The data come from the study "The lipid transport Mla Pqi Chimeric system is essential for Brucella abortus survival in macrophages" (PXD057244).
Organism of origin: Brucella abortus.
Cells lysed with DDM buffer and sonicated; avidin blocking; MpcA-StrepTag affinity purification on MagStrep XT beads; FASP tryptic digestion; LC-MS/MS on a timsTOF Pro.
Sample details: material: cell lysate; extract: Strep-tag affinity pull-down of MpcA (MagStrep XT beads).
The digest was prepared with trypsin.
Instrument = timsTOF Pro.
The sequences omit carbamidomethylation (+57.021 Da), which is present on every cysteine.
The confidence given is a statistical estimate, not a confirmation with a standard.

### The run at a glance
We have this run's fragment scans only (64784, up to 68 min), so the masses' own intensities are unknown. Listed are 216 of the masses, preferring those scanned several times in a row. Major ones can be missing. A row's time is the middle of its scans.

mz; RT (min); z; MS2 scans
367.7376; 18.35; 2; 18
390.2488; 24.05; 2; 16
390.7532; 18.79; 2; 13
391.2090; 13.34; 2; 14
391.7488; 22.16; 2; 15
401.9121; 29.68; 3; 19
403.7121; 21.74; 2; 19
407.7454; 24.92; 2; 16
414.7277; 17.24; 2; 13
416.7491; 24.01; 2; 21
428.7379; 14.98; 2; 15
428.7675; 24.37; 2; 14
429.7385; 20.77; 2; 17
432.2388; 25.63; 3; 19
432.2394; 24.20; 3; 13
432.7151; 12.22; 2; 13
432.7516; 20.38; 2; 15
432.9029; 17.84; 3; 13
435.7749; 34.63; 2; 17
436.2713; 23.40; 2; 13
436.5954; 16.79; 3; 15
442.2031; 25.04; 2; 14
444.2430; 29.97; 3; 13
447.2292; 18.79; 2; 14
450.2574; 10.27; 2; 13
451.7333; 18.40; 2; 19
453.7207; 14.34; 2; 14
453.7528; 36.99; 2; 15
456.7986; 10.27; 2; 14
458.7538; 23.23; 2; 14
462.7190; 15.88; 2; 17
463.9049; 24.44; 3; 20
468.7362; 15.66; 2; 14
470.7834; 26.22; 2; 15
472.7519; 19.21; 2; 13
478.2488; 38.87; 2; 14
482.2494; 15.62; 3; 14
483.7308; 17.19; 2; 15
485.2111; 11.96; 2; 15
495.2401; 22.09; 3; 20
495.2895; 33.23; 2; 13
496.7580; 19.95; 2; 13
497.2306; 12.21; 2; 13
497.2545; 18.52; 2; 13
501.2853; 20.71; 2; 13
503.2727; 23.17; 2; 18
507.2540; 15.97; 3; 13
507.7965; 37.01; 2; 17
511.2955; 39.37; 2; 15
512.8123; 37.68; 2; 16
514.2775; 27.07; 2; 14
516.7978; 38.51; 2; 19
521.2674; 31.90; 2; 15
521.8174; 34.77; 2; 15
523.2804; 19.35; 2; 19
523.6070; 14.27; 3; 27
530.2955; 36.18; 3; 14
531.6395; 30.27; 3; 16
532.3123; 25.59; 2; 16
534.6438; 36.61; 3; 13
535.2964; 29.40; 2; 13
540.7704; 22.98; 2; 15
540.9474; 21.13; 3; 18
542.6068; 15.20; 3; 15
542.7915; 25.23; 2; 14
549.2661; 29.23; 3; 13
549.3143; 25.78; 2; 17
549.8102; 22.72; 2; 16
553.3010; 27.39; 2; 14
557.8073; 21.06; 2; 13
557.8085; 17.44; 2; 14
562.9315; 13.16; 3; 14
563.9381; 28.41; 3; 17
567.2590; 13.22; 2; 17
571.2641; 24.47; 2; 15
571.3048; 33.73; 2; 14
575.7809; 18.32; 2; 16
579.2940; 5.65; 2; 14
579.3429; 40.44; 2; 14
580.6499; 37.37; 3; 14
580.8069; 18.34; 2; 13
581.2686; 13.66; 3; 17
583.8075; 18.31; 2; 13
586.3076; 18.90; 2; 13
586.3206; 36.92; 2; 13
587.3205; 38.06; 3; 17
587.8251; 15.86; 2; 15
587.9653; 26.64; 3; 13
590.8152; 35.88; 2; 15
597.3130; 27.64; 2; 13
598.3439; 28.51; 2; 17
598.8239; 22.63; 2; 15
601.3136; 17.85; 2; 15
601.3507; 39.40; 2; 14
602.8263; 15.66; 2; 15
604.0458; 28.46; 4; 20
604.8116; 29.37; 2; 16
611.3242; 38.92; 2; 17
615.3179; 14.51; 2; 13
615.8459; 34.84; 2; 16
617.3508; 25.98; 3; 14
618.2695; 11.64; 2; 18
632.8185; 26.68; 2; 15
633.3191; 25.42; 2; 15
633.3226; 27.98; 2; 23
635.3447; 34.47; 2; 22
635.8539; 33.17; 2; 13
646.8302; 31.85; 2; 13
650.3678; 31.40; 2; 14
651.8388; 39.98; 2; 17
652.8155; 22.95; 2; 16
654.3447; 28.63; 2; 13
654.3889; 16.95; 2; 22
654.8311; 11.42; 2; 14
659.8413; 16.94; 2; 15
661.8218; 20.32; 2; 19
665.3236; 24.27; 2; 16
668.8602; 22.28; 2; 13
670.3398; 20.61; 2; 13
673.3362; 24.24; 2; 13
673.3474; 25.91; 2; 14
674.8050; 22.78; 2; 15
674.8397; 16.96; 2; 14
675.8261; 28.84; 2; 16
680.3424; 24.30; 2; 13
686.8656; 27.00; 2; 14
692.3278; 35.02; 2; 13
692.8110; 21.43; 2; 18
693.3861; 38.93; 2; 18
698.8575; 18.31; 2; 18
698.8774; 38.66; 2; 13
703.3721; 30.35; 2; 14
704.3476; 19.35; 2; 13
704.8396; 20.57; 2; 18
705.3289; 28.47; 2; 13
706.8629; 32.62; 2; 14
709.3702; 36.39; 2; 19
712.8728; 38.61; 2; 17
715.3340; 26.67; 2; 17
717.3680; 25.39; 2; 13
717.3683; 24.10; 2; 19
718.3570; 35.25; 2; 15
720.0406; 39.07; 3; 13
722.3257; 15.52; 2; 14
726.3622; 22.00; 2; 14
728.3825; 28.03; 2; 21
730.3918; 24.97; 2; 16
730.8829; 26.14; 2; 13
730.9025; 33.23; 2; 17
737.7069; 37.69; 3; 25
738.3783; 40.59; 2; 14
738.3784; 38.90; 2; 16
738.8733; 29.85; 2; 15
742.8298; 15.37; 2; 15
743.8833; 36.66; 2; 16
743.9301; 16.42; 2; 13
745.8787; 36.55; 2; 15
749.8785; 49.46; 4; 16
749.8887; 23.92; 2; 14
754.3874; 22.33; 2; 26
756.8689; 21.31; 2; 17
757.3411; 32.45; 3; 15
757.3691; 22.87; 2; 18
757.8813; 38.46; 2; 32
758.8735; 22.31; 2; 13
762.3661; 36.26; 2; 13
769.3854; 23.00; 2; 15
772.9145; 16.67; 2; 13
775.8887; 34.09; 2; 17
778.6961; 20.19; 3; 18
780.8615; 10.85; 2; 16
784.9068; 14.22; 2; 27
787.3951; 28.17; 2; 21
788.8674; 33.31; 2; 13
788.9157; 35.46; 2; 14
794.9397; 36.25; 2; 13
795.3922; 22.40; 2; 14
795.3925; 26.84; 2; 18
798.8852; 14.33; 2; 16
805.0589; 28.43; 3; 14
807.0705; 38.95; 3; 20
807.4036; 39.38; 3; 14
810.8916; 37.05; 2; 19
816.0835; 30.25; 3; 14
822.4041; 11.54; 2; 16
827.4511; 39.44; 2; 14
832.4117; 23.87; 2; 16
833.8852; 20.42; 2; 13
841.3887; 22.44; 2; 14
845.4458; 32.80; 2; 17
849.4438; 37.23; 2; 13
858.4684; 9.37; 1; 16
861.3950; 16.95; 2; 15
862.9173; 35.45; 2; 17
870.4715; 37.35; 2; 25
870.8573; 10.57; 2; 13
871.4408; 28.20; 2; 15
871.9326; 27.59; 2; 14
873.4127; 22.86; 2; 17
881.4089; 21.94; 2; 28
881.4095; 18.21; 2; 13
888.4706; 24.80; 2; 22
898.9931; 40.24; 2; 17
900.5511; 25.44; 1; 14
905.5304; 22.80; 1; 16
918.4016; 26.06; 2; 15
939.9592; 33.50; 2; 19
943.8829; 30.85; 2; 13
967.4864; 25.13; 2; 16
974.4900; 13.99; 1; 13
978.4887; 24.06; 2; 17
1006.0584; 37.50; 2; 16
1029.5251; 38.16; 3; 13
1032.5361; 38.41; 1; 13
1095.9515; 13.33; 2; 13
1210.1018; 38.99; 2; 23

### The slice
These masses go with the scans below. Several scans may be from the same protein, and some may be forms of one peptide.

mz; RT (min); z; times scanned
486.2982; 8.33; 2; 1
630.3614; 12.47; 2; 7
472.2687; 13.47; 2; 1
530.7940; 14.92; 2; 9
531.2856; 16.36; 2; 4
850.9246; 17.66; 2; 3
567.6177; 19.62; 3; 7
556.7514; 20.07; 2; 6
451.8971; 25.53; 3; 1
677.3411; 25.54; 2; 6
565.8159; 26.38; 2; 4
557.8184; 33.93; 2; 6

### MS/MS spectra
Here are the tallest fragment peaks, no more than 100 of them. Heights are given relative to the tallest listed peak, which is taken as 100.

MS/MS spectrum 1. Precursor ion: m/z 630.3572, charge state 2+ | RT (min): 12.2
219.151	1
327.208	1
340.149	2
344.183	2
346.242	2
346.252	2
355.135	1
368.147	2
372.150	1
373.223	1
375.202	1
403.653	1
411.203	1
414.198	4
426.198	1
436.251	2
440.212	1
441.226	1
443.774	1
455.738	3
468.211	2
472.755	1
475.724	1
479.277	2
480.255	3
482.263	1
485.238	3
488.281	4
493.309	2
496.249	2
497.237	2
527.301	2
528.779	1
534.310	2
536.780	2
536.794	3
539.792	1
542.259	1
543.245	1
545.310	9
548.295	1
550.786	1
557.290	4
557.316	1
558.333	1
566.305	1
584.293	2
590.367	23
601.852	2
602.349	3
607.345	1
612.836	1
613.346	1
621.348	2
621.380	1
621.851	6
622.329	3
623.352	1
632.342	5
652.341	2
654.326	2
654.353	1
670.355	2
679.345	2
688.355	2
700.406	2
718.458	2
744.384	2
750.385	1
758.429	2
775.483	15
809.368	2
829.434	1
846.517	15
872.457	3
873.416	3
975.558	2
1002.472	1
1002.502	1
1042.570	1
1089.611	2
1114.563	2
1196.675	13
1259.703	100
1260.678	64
Top candidate: GLNEAGKPFKAK - 99%
Peak assignments: y3 346.242, int NEAG 372.150, int KPF 373.223, b8-H2O²⁺ 375.202, b4 414.198, b5-NH3 468.211, y9-H2O²⁺ 479.277, b5 485.238, y9²⁺ 488.281, y4 493.309, y10-NH3²⁺ 536.794, b6 542.259, y10²⁺ 545.310, b11-H2O²⁺ 548.295, b11²⁺ 557.316, y5 590.367, y11²⁺ 601.852, precursor-H2O²⁺ 621.348, precursor-NH3²⁺ 621.851, b7-H2O 652.341, b7 670.355, y6 718.458, b8-NH3 750.385, y7 775.483, y8 846.517, y9 975.558, b10 1042.570, y10 1089.611

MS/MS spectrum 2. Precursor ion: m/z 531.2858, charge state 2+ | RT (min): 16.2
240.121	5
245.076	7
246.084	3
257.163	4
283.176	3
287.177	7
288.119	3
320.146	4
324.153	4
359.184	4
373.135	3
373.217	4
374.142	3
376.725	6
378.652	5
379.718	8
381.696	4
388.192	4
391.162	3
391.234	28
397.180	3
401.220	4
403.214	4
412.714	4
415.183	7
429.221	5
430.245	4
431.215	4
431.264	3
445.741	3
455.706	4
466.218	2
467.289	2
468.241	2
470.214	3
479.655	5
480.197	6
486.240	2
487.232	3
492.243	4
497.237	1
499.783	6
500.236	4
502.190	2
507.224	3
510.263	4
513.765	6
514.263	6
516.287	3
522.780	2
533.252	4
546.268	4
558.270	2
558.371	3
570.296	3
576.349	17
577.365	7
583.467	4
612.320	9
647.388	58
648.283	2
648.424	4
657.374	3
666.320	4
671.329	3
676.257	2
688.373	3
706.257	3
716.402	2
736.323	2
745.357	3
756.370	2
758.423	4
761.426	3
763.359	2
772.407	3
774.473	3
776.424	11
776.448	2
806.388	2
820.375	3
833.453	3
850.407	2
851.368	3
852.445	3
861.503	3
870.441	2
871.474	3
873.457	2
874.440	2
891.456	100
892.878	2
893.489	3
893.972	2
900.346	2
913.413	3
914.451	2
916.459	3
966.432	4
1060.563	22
Top candidate: GLN(deam)EAGKPFK - 99%
Peak assignments: int N(deam)E 245.076, int AGK 257.163, int GKP 283.176, int N(deam)EAG 373.135, y7-H2O²⁺ 379.718, y3 391.234, b4 415.183, int GKPF 430.245, y5 576.349, y6 647.388, b7 671.329, y7-H2O 758.423, y7 776.424, y8 891.456

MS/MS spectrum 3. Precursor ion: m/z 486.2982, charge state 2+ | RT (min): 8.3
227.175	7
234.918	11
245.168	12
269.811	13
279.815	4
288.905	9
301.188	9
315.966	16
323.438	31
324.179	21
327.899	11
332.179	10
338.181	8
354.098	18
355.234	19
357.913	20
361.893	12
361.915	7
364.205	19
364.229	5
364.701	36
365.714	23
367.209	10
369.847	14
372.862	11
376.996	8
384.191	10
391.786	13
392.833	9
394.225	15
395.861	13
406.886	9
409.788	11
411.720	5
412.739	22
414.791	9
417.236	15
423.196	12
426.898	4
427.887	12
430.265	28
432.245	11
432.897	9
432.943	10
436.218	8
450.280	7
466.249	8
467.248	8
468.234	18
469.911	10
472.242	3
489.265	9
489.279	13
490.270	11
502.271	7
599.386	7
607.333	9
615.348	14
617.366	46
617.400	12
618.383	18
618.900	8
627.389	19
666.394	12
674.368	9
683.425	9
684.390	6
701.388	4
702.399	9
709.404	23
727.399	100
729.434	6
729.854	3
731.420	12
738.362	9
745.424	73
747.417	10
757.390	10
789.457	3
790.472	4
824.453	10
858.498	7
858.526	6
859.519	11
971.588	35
Top candidate: LIQKGSTPK - 99%
Peak assignments: b2 227.175, b3 355.234, y7-H2O²⁺ 364.205, y7-NH3²⁺ 364.701, y4 432.245, y5-NH3 472.242, y5 489.265, a6 599.386, y6 617.366, b6 627.389, y7-H2O 727.399, y7 745.424, y8 858.498, precursor 971.588

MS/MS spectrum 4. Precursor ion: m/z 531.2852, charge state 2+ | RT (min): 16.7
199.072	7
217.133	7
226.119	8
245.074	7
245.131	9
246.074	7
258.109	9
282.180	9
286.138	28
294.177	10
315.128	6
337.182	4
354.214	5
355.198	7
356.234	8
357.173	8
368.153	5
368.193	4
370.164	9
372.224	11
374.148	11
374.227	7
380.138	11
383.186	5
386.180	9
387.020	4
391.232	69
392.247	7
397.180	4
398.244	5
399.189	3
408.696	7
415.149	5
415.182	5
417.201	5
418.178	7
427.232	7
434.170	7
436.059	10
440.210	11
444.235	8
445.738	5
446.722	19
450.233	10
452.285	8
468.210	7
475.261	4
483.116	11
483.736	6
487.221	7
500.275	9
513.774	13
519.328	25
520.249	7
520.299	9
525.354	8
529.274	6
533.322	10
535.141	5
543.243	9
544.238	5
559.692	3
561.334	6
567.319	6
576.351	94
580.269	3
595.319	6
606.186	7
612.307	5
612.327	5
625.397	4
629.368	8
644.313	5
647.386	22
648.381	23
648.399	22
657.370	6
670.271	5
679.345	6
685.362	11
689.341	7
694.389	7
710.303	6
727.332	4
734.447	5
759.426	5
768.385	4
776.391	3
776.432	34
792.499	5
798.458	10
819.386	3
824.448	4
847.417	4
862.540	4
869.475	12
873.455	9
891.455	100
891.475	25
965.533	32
The same precursor as scan 2. Recurring here: that scan's b4, y3, y5, y6, y7 and y8.
Top candidate: GLN(deam)EAGKPFK - 99%
Peak assignments: int EAG 258.109, b3 286.138, y2 294.177, int AGKP 354.214, y3 391.232, b4 415.182, b5-H2O 468.210, y4 519.328, b6 543.243, y5 576.351, y6 647.386, b8 768.385, y7 776.432, y8-H2O 873.455, y8 891.455

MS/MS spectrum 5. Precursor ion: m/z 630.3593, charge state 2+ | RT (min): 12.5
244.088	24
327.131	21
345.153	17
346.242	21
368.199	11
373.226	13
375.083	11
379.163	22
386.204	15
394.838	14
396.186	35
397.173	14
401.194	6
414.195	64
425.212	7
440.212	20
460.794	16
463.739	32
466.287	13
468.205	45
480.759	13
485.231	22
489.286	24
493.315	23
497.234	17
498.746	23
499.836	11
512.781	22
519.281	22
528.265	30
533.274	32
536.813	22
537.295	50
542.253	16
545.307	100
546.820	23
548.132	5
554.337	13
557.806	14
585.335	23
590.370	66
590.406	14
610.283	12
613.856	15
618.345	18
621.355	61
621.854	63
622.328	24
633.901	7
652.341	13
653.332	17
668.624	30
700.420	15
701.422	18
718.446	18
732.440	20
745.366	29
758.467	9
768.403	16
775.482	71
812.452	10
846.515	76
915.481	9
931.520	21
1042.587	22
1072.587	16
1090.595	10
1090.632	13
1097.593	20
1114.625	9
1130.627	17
The same precursor as scan 1 and at about the same time. The peaks in common include scan 1's b6, b10, y3, y4, y5, y7, y8 and y10²⁺.
Top candidate: GLNEAGKPFKAK - 99%
Peak assignments: y3 346.242, a4 386.204, b4-H2O 396.186, b4-NH3 397.173, b4 414.195, b5-NH3 468.205, b5 485.231, y4 493.315, b10-H2O²⁺ 512.781, b6 542.253, y10²⁺ 545.307, y5 590.370, precursor-H2O²⁺ 621.355, precursor-NH3²⁺ 621.854, b7-H2O 652.341, b7-NH3 653.332, y6-NH3 701.422, y7-NH3 758.467, y7 775.482, y8 846.515, b10 1042.587, y10-NH3 1072.587

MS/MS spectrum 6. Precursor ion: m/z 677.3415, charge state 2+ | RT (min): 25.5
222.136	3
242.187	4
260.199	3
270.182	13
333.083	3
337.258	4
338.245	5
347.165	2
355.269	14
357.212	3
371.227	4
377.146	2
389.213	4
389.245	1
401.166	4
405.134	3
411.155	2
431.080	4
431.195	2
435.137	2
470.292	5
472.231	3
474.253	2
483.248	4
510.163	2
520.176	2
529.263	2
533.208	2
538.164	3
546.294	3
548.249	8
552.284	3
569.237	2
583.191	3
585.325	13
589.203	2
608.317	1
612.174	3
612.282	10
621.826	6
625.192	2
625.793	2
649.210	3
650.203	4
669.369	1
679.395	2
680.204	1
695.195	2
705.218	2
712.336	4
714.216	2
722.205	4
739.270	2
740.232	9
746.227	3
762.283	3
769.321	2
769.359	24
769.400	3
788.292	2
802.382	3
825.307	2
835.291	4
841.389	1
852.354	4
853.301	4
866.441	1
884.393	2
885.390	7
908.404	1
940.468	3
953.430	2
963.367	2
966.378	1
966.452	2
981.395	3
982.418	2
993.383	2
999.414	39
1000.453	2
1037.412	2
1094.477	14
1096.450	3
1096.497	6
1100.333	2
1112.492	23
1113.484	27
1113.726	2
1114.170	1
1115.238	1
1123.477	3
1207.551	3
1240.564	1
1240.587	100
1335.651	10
Top candidate: IKIDDGCYEIK - 99%
Peak assignments: b2 242.187, y2 260.199, b3-H2O 337.258, b3-NH3 338.245, b3 355.269, int KID 357.212, y3-H2O 371.227, y3 389.245, int IDDG 401.166, b4 470.292, int GCYE 510.163, b5 585.325, y10-NH3²⁺ 612.282, y5 712.336, y6 769.359, b7 802.382, y7 884.393, y8-H2O 981.395, y8 999.414, b9 1094.477, y9 1112.492, b10 1207.551, y10 1240.587

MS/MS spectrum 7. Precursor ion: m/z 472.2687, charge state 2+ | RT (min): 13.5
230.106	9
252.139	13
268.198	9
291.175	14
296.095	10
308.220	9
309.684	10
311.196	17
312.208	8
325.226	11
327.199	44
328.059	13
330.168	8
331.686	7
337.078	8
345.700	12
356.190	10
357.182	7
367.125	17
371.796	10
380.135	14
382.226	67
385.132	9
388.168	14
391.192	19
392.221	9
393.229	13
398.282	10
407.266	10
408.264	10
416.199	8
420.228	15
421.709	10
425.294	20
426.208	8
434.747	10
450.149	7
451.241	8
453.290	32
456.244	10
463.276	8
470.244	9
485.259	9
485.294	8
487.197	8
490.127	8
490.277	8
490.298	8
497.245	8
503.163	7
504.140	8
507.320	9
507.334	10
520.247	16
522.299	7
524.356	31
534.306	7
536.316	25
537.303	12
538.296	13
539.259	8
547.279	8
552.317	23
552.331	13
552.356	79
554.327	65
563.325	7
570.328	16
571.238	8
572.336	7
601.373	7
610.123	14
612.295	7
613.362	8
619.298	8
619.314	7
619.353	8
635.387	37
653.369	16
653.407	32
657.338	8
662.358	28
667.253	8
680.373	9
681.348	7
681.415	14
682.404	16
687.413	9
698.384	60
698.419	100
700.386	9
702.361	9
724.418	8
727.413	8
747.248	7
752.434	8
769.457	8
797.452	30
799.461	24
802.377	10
Top candidate: GSTPKVQVQ - 90%
Peak assignments: y3-NH3 357.182, y8-H2O²⁺ 434.747, y4-NH3 456.244, b6-H2O 552.317, b6 570.328, y5 601.373, b7-H2O 680.373, b7-NH3 681.348, b7 698.384, y6 698.419, a8 769.457, b8 797.452, y7 799.461

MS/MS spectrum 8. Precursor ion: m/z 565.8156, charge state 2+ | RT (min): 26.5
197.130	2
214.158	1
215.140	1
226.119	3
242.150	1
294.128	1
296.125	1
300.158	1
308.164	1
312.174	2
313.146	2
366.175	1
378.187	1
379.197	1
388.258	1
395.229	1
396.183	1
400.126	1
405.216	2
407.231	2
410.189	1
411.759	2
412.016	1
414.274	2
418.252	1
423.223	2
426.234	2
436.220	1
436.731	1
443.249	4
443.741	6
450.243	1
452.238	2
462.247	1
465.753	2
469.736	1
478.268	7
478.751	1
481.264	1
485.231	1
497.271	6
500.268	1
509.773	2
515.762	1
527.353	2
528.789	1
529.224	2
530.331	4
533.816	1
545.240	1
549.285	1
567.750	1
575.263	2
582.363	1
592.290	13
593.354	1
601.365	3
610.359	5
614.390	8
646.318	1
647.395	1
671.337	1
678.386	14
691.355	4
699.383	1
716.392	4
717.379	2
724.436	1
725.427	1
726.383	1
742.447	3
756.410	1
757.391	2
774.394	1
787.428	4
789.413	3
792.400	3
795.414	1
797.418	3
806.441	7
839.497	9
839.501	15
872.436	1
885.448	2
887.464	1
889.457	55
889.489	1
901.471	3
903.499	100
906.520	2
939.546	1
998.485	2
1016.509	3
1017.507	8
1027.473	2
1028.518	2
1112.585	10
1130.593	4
Top candidate: INPQSLAIM(ox)K - 99%
Peak assignments: b3-NH3 308.164, y3 407.231, int PQSL 426.234, b4-NH3 436.220, y8-H2O²⁺ 443.249, y8-NH3²⁺ 443.741, y4 478.268, int PQSLA 497.271, y9-H2O²⁺ 500.268, y5-CH4SO 527.353, precursor-CH4SO²⁺ 533.816, y6-CH4SO 614.390, y6 678.386, y7-CH4SO 742.447, y7-NH3 789.413, y7 806.441, y8-CH4SO 839.497, y8 903.499
Another precursor seems to contribute: LDNADALIER/2 at m/z 565.30, with b5 529.224, y4 530.331, y5 601.365, y6 716.392, y7 787.428, y8 901.471

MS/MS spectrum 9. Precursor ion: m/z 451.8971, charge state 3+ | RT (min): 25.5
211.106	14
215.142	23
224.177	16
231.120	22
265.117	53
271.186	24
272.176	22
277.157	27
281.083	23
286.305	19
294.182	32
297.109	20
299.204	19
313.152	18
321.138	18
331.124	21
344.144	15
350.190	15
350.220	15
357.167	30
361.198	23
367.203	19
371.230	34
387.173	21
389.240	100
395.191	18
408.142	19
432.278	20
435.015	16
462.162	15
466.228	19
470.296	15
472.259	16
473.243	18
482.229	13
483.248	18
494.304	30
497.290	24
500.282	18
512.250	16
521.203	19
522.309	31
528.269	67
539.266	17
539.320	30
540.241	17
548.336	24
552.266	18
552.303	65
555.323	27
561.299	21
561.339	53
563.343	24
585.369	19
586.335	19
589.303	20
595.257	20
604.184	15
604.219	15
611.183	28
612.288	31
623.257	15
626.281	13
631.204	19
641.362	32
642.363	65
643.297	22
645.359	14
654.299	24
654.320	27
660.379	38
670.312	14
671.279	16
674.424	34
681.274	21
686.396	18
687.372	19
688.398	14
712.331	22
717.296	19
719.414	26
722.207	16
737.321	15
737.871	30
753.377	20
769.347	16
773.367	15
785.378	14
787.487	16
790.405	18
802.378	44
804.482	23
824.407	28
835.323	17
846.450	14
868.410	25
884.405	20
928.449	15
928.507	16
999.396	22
Same neutral mass as scan 6, at another charge and at about the same time. The peaks in common include that scan's b4, b7, y3, y5, y6 and y8.
Top candidate: IKIDDGCYEIK - 99%
Peak assignments: b2-H2O 224.177, y3-H2O 371.230, y3 389.240, b4 470.296, y4 552.303, y10-NH3²⁺ 612.288, y5 712.331, y6 769.347, b7 802.378, y8 999.396

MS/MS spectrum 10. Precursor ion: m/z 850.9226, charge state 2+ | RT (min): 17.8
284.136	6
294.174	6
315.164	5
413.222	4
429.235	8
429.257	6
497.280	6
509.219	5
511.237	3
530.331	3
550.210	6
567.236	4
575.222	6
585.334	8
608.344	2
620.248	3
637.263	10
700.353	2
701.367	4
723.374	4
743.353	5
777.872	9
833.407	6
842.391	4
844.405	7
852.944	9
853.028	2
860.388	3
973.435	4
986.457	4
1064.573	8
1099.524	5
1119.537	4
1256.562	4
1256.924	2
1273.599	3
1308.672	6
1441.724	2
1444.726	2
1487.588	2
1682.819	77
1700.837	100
Top candidate: QQHGDAPGPLDGVPANK - 90%
Peak assignments: y3-NH3 315.164, y6 585.334, b6-NH3 620.248, b6 637.263, y7 700.353, b16²⁺ 777.872, y11 1064.573, y15 1444.726, precursor 1700.837

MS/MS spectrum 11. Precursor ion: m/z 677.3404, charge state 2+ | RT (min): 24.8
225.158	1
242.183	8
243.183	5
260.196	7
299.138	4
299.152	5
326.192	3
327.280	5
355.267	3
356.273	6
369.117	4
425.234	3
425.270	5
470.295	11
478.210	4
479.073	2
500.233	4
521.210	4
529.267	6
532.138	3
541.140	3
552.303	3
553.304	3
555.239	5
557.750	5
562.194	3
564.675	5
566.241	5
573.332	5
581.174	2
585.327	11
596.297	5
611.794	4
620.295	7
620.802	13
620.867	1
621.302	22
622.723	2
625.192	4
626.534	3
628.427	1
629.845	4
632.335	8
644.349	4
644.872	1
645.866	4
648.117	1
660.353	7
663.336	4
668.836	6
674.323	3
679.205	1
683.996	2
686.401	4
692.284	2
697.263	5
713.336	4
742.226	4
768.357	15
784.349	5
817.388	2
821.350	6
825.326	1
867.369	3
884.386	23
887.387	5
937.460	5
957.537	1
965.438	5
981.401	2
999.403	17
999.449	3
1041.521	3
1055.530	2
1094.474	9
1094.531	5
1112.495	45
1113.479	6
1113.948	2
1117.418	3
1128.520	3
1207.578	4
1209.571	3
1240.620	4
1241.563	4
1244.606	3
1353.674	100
The same precursor as scan 6. Recurring here: that scan's b3, b4, b5, b9, y2, y7, y8 and y9.
Top candidate: IKIDDGCYEIK - 99%
Peak assignments: b2-NH3 225.158, b2 242.183, y2 260.196, a3 327.280, b3 355.267, b4 470.295, y4 552.303, b5 585.327, y10-H2O²⁺ 611.794, y10²⁺ 620.802, precursor-NH3²⁺ 668.836, y7-NH3 867.369, y7 884.386, b8 965.438, y8-H2O 981.401, y8 999.403, b9 1094.474, y9 1112.495, b10 1207.578, precursor 1353.674

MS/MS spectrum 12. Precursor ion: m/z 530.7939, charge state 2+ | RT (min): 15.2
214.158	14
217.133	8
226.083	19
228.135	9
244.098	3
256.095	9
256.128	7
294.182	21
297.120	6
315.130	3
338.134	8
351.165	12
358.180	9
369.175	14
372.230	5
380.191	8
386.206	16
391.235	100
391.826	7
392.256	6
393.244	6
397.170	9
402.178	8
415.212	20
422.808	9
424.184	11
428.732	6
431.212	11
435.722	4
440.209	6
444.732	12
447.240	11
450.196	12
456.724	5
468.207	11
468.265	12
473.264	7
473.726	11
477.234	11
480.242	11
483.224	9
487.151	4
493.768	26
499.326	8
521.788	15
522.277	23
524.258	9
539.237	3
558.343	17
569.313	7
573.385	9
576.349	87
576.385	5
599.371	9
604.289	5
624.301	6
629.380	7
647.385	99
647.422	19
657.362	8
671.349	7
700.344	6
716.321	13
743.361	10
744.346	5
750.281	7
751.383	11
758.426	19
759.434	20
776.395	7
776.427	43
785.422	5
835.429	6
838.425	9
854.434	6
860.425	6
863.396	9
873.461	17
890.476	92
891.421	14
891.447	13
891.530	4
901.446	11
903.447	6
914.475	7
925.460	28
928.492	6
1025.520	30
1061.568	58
Compared with scan 4, the neutral mass is about 0.98 Da lighter. Shared peaks include that scan's y2, y3, y5, y6 and y7. Shifted by that mass: scan 4's y8 to 890.476.
Top candidate: GLNEAGKPFK - 99%
Peak assignments: int LN 228.135, y2 294.182, int NEA-H2O 297.120, int NEA 315.130, int EAGK 386.206, y3 391.235, b4-NH3 397.170, b5-NH3 468.207, y9-NH3²⁺ 493.768, precursor-H2O²⁺ 521.788, precursor-NH3²⁺ 522.277, y5 576.349, y6 647.385, y7-H2O 758.426, y7 776.427, y8-NH3 873.461, y8 890.476, b9 914.475

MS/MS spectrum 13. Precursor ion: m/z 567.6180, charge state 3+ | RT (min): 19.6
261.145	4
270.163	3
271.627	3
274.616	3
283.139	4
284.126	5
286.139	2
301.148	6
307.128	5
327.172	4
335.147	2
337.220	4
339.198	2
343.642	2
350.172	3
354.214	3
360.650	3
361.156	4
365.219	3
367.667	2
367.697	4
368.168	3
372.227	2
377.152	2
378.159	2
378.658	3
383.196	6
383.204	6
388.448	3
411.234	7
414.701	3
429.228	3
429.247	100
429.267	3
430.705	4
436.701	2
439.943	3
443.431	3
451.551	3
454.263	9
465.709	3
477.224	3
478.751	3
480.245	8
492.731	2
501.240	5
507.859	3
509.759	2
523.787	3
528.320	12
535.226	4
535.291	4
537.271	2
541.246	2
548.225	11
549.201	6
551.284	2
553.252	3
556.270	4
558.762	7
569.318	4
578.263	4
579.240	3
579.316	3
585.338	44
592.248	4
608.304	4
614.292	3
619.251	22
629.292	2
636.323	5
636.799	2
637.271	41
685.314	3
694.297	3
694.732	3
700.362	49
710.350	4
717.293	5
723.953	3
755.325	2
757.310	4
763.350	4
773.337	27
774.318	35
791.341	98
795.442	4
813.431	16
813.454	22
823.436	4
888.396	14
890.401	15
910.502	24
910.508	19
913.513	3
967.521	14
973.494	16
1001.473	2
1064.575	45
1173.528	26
Same neutral mass as scan 10, at another charge, but 2 min later. Shared peaks include scan 10's b6, y6, y7 and y11.
Top candidate: QQHGDAPGPLDGVPANK - 99%
Peak assignments: b5-H2O²⁺ 274.616, int PAN 283.139, int DAP 284.126, int LDG 286.139, int PGPL 365.219, b7²⁺ 367.667, b3-NH3 377.152, int GPLD 383.196, y4-H2O 411.234, y4 429.247, int PGPLD 480.245, b10-NH3²⁺ 492.731, b10²⁺ 501.240, y11-H2O²⁺ 523.787, y5 528.320, int PGPLDG 537.271, b5-H2O 548.225, b5-NH3 549.201, b11²⁺ 558.762, b12-H2O²⁺ 578.263, int PLDGVP 579.316, y6 585.338, b6-H2O 619.251, b13²⁺ 636.799, b6 637.271, y7 700.362, b7-NH3 717.293, a8 763.350, b8-H2O 773.337, b8-NH3 774.318, b8 791.341, y8-H2O 795.442, y8 813.454, b9 888.396, y9 910.502, y10 967.521, b10 1001.473, y11 1064.575, b12 1173.528

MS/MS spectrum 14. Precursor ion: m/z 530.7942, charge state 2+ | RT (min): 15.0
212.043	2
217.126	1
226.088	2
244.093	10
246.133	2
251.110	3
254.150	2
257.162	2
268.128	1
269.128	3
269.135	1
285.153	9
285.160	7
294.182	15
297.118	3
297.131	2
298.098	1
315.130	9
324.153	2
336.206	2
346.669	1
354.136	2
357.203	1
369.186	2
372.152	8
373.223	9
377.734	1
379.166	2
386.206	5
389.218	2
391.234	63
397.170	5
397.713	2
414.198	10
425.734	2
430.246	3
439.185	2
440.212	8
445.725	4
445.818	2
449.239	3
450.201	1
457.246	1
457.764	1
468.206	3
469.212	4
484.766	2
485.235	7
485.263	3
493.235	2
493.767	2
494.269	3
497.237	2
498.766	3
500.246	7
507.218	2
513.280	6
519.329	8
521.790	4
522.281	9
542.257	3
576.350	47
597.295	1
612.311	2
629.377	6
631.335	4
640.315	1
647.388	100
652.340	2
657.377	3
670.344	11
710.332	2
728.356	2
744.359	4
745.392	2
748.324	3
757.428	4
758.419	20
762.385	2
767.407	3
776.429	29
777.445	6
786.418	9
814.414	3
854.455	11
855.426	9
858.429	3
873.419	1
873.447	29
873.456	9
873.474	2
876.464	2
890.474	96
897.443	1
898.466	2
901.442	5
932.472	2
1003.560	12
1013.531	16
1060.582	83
Same precursor as scan 12 and at about the same time. Shared peaks include that scan's y2, y3, y5, y6, y7 and y8.
Top candidate: GLNEAGKPFK - 99%
Peak assignments: int NE 244.093, a3 257.162, b3-NH3 268.128, b3 285.153, y2 294.182, int NEA-H2O 297.118, int NEA 315.130, int NEAG 372.152, y3-H2O 373.223, a4 386.206, y3 391.234, b4-NH3 397.170, b4 414.198, int GKPF 430.246, b5-NH3 468.206, b5 485.235, y9-NH3²⁺ 493.767, y4 519.329, precursor-H2O²⁺ 521.790, precursor-NH3²⁺ 522.281, b6 542.257, y5 576.350, y6 647.388, b7-H2O 652.340, y7-H2O 758.419, b8 767.407, y7 776.429, y8-NH3 873.447, y8 890.474, b9-NH3 897.443, y9 1003.560, precursor 1060.582

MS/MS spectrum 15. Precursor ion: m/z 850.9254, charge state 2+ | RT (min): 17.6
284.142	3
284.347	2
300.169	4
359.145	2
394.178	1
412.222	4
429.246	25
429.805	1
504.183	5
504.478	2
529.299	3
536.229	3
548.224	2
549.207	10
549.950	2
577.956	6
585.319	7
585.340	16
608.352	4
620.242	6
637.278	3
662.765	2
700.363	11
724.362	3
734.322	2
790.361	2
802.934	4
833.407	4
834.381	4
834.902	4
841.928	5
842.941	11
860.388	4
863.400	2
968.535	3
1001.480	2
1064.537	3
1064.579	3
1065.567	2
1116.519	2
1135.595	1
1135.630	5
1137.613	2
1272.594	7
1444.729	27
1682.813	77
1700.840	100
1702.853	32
Same neutral mass as scan 13, in a different charge state, but 2 min earlier. Shared peaks include scan 13's b6, b10, y4, y6, y7 and y11.
Top candidate: QQHGDAPGPLDGVPANK - 99%
Peak assignments: b3 394.178, y4-NH3 412.222, y4 429.246, b5-H2O 548.224, b5-NH3 549.207, y6 585.340, b6-NH3 620.242, b6 637.278, y7 700.363, b7 734.322, precursor-H2O²⁺ 841.928, b10 1001.480, y11 1064.579, b11 1116.519, y12 1135.595, b13 1272.594, y15 1444.729, precursor 1700.840

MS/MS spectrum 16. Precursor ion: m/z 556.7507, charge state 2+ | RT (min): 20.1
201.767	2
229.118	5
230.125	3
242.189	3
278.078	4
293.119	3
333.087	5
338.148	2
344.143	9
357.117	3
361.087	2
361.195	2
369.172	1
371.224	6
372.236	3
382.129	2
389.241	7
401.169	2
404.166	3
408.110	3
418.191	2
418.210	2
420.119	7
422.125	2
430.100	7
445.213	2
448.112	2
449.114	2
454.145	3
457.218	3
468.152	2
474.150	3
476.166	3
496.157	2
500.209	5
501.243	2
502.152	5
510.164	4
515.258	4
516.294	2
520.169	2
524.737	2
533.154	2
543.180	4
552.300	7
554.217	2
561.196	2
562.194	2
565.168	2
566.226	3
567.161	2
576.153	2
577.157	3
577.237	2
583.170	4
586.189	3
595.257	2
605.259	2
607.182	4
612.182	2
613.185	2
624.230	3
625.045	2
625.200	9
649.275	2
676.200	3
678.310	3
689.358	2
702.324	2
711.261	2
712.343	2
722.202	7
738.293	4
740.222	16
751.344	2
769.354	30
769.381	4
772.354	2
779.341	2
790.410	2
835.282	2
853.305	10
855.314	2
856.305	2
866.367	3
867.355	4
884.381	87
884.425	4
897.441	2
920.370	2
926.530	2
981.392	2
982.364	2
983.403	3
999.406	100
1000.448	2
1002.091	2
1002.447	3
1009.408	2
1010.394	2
Relative to scan 11, this peptide measures about 241.18 Da lighter. Recurring here: scan 11's y4, y7 and y8. Moved by the same mass, divided by the ion's charge: that scan's b4 to 229.118 (b2 here), b5 to 344.143 (b3 here), b9 to 853.305 (b7 here), y10²⁺ to 500.209 (y8²⁺ here).
Top candidate: IDDGCYEIK - 99%
Peak assignments: b2 229.118, int DGC 333.087, b3 344.143, y3-H2O 371.224, y3 389.241, b4 401.169, int DDGC 448.112, y8²⁺ 500.209, int GCYE 510.164, b5-H2O 543.180, y4 552.300, b5 561.196, int CYEI 566.226, y5 712.343, y6-H2O 751.344, y6 769.354, b7-H2O 835.282, b7 853.305, y7-H2O 866.367, y7-NH3 867.355, y7 884.381, y8-H2O 981.392, y8-NH3 982.364, y8 999.406

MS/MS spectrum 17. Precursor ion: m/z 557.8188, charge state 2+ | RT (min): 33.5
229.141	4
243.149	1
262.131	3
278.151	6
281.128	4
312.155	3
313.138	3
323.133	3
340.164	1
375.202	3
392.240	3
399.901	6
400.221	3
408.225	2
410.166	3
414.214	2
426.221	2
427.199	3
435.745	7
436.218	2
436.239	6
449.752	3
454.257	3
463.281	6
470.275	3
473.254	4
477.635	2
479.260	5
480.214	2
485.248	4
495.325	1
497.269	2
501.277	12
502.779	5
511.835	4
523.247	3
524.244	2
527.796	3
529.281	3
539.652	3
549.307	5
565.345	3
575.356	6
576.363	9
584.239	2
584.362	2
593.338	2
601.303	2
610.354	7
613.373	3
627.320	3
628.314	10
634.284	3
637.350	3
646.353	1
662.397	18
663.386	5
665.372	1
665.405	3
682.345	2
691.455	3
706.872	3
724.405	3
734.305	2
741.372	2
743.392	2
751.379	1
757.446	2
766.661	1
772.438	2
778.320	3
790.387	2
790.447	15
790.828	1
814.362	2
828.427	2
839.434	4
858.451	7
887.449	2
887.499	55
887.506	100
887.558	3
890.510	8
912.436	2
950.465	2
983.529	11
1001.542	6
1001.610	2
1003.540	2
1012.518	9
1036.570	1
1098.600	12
Relative to scan 8, the neutral mass is about 15.99 Da lighter. Shifted by that mass: scan 8's y6 to 662.397, y7 to 790.447, y8 to 887.499.
Top candidate: INPQSLAIMK - 99%
Peak assignments: y2 278.151, int NPQ 340.164, int QSLA 400.221, y8-NH3²⁺ 435.745, b4-NH3 436.218, int PQSLA 497.269, y9²⁺ 501.277, b5-NH3 523.247, precursor-NH3²⁺ 549.307, y5 575.356, int PQSLAI 610.354, y6 662.397, b7 724.405, y7-H2O 772.438, y7 790.447, y8 887.499, y9-H2O 983.529, y9 1001.542

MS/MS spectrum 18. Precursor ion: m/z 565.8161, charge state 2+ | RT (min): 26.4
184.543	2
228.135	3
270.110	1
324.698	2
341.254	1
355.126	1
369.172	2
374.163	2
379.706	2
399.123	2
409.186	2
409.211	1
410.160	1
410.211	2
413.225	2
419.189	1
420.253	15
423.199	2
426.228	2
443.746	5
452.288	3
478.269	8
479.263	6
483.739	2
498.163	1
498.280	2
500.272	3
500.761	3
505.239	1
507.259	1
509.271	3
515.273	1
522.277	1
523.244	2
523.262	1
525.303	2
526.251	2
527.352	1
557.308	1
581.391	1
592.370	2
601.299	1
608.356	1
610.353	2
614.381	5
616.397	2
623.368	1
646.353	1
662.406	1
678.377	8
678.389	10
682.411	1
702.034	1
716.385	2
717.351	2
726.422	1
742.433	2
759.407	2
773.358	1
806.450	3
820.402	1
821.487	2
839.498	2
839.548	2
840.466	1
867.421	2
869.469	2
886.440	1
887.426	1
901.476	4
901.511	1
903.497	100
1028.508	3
Same precursor as scan 8 and at about the same time. The peaks in common include that scan's y4, y6, y7 and y8.
Top candidate: INPQSLAIM(ox)K - 98%
Peak assignments: b2 228.135, y8-NH3²⁺ 443.746, y4 478.269, y9-H2O²⁺ 500.272, y9-NH3²⁺ 500.761, y9²⁺ 509.271, b5-H2O 522.277, b5-NH3 523.244, y5-CH4SO 527.352, precursor-NH3²⁺ 557.308, int PQSLAI 610.353, y6 678.389, y7 806.450, y8-CH4SO 839.498, y8 903.497

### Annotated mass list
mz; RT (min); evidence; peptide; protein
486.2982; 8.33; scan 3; LIQKGSTPK; PepSY domain-containing protein (Q579L7)
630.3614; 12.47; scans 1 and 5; GLNEAGKPFKAK; PepSY domain-containing protein (Q579L7)
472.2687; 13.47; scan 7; GSTPKVQVQ; PepSY domain-containing protein (Q579L7)
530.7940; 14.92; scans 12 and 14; GLNEAGKPFK; PepSY domain-containing protein (Q579L7)
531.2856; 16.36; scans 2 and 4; GLN(deam)EAGKPFK; PepSY domain-containing protein (Q579L7)
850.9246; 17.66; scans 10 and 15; QQHGDAPGPLDGVPANK; PepSY domain-containing protein (Q579L7)
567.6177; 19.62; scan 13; QQHGDAPGPLDGVPANK; PepSY domain-containing protein (Q579L7)
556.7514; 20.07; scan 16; IDDGCYEIK; PepSY domain-containing protein (Q579L7)
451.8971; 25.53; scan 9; IKIDDGCYEIK; PepSY domain-containing protein (Q579L7)
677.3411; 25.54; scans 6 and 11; IKIDDGCYEIK; PepSY domain-containing protein (Q579L7)
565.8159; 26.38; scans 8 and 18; INPQSLAIM(ox)K; PepSY domain-containing protein (Q579L7)
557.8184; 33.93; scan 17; INPQSLAIMK; PepSY domain-containing protein (Q579L7)

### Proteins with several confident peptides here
- Scans 1, 2, 3, 4, 5, 6, 7, 8, 9, 10, 11, 12, 13, 14, 15, 16, 17 and 18: 8 peptides of PepSY domain-containing protein (BruAb2_0226, Q579L7). These scans cover residues 12-44 and 61-90 of its 90 residues.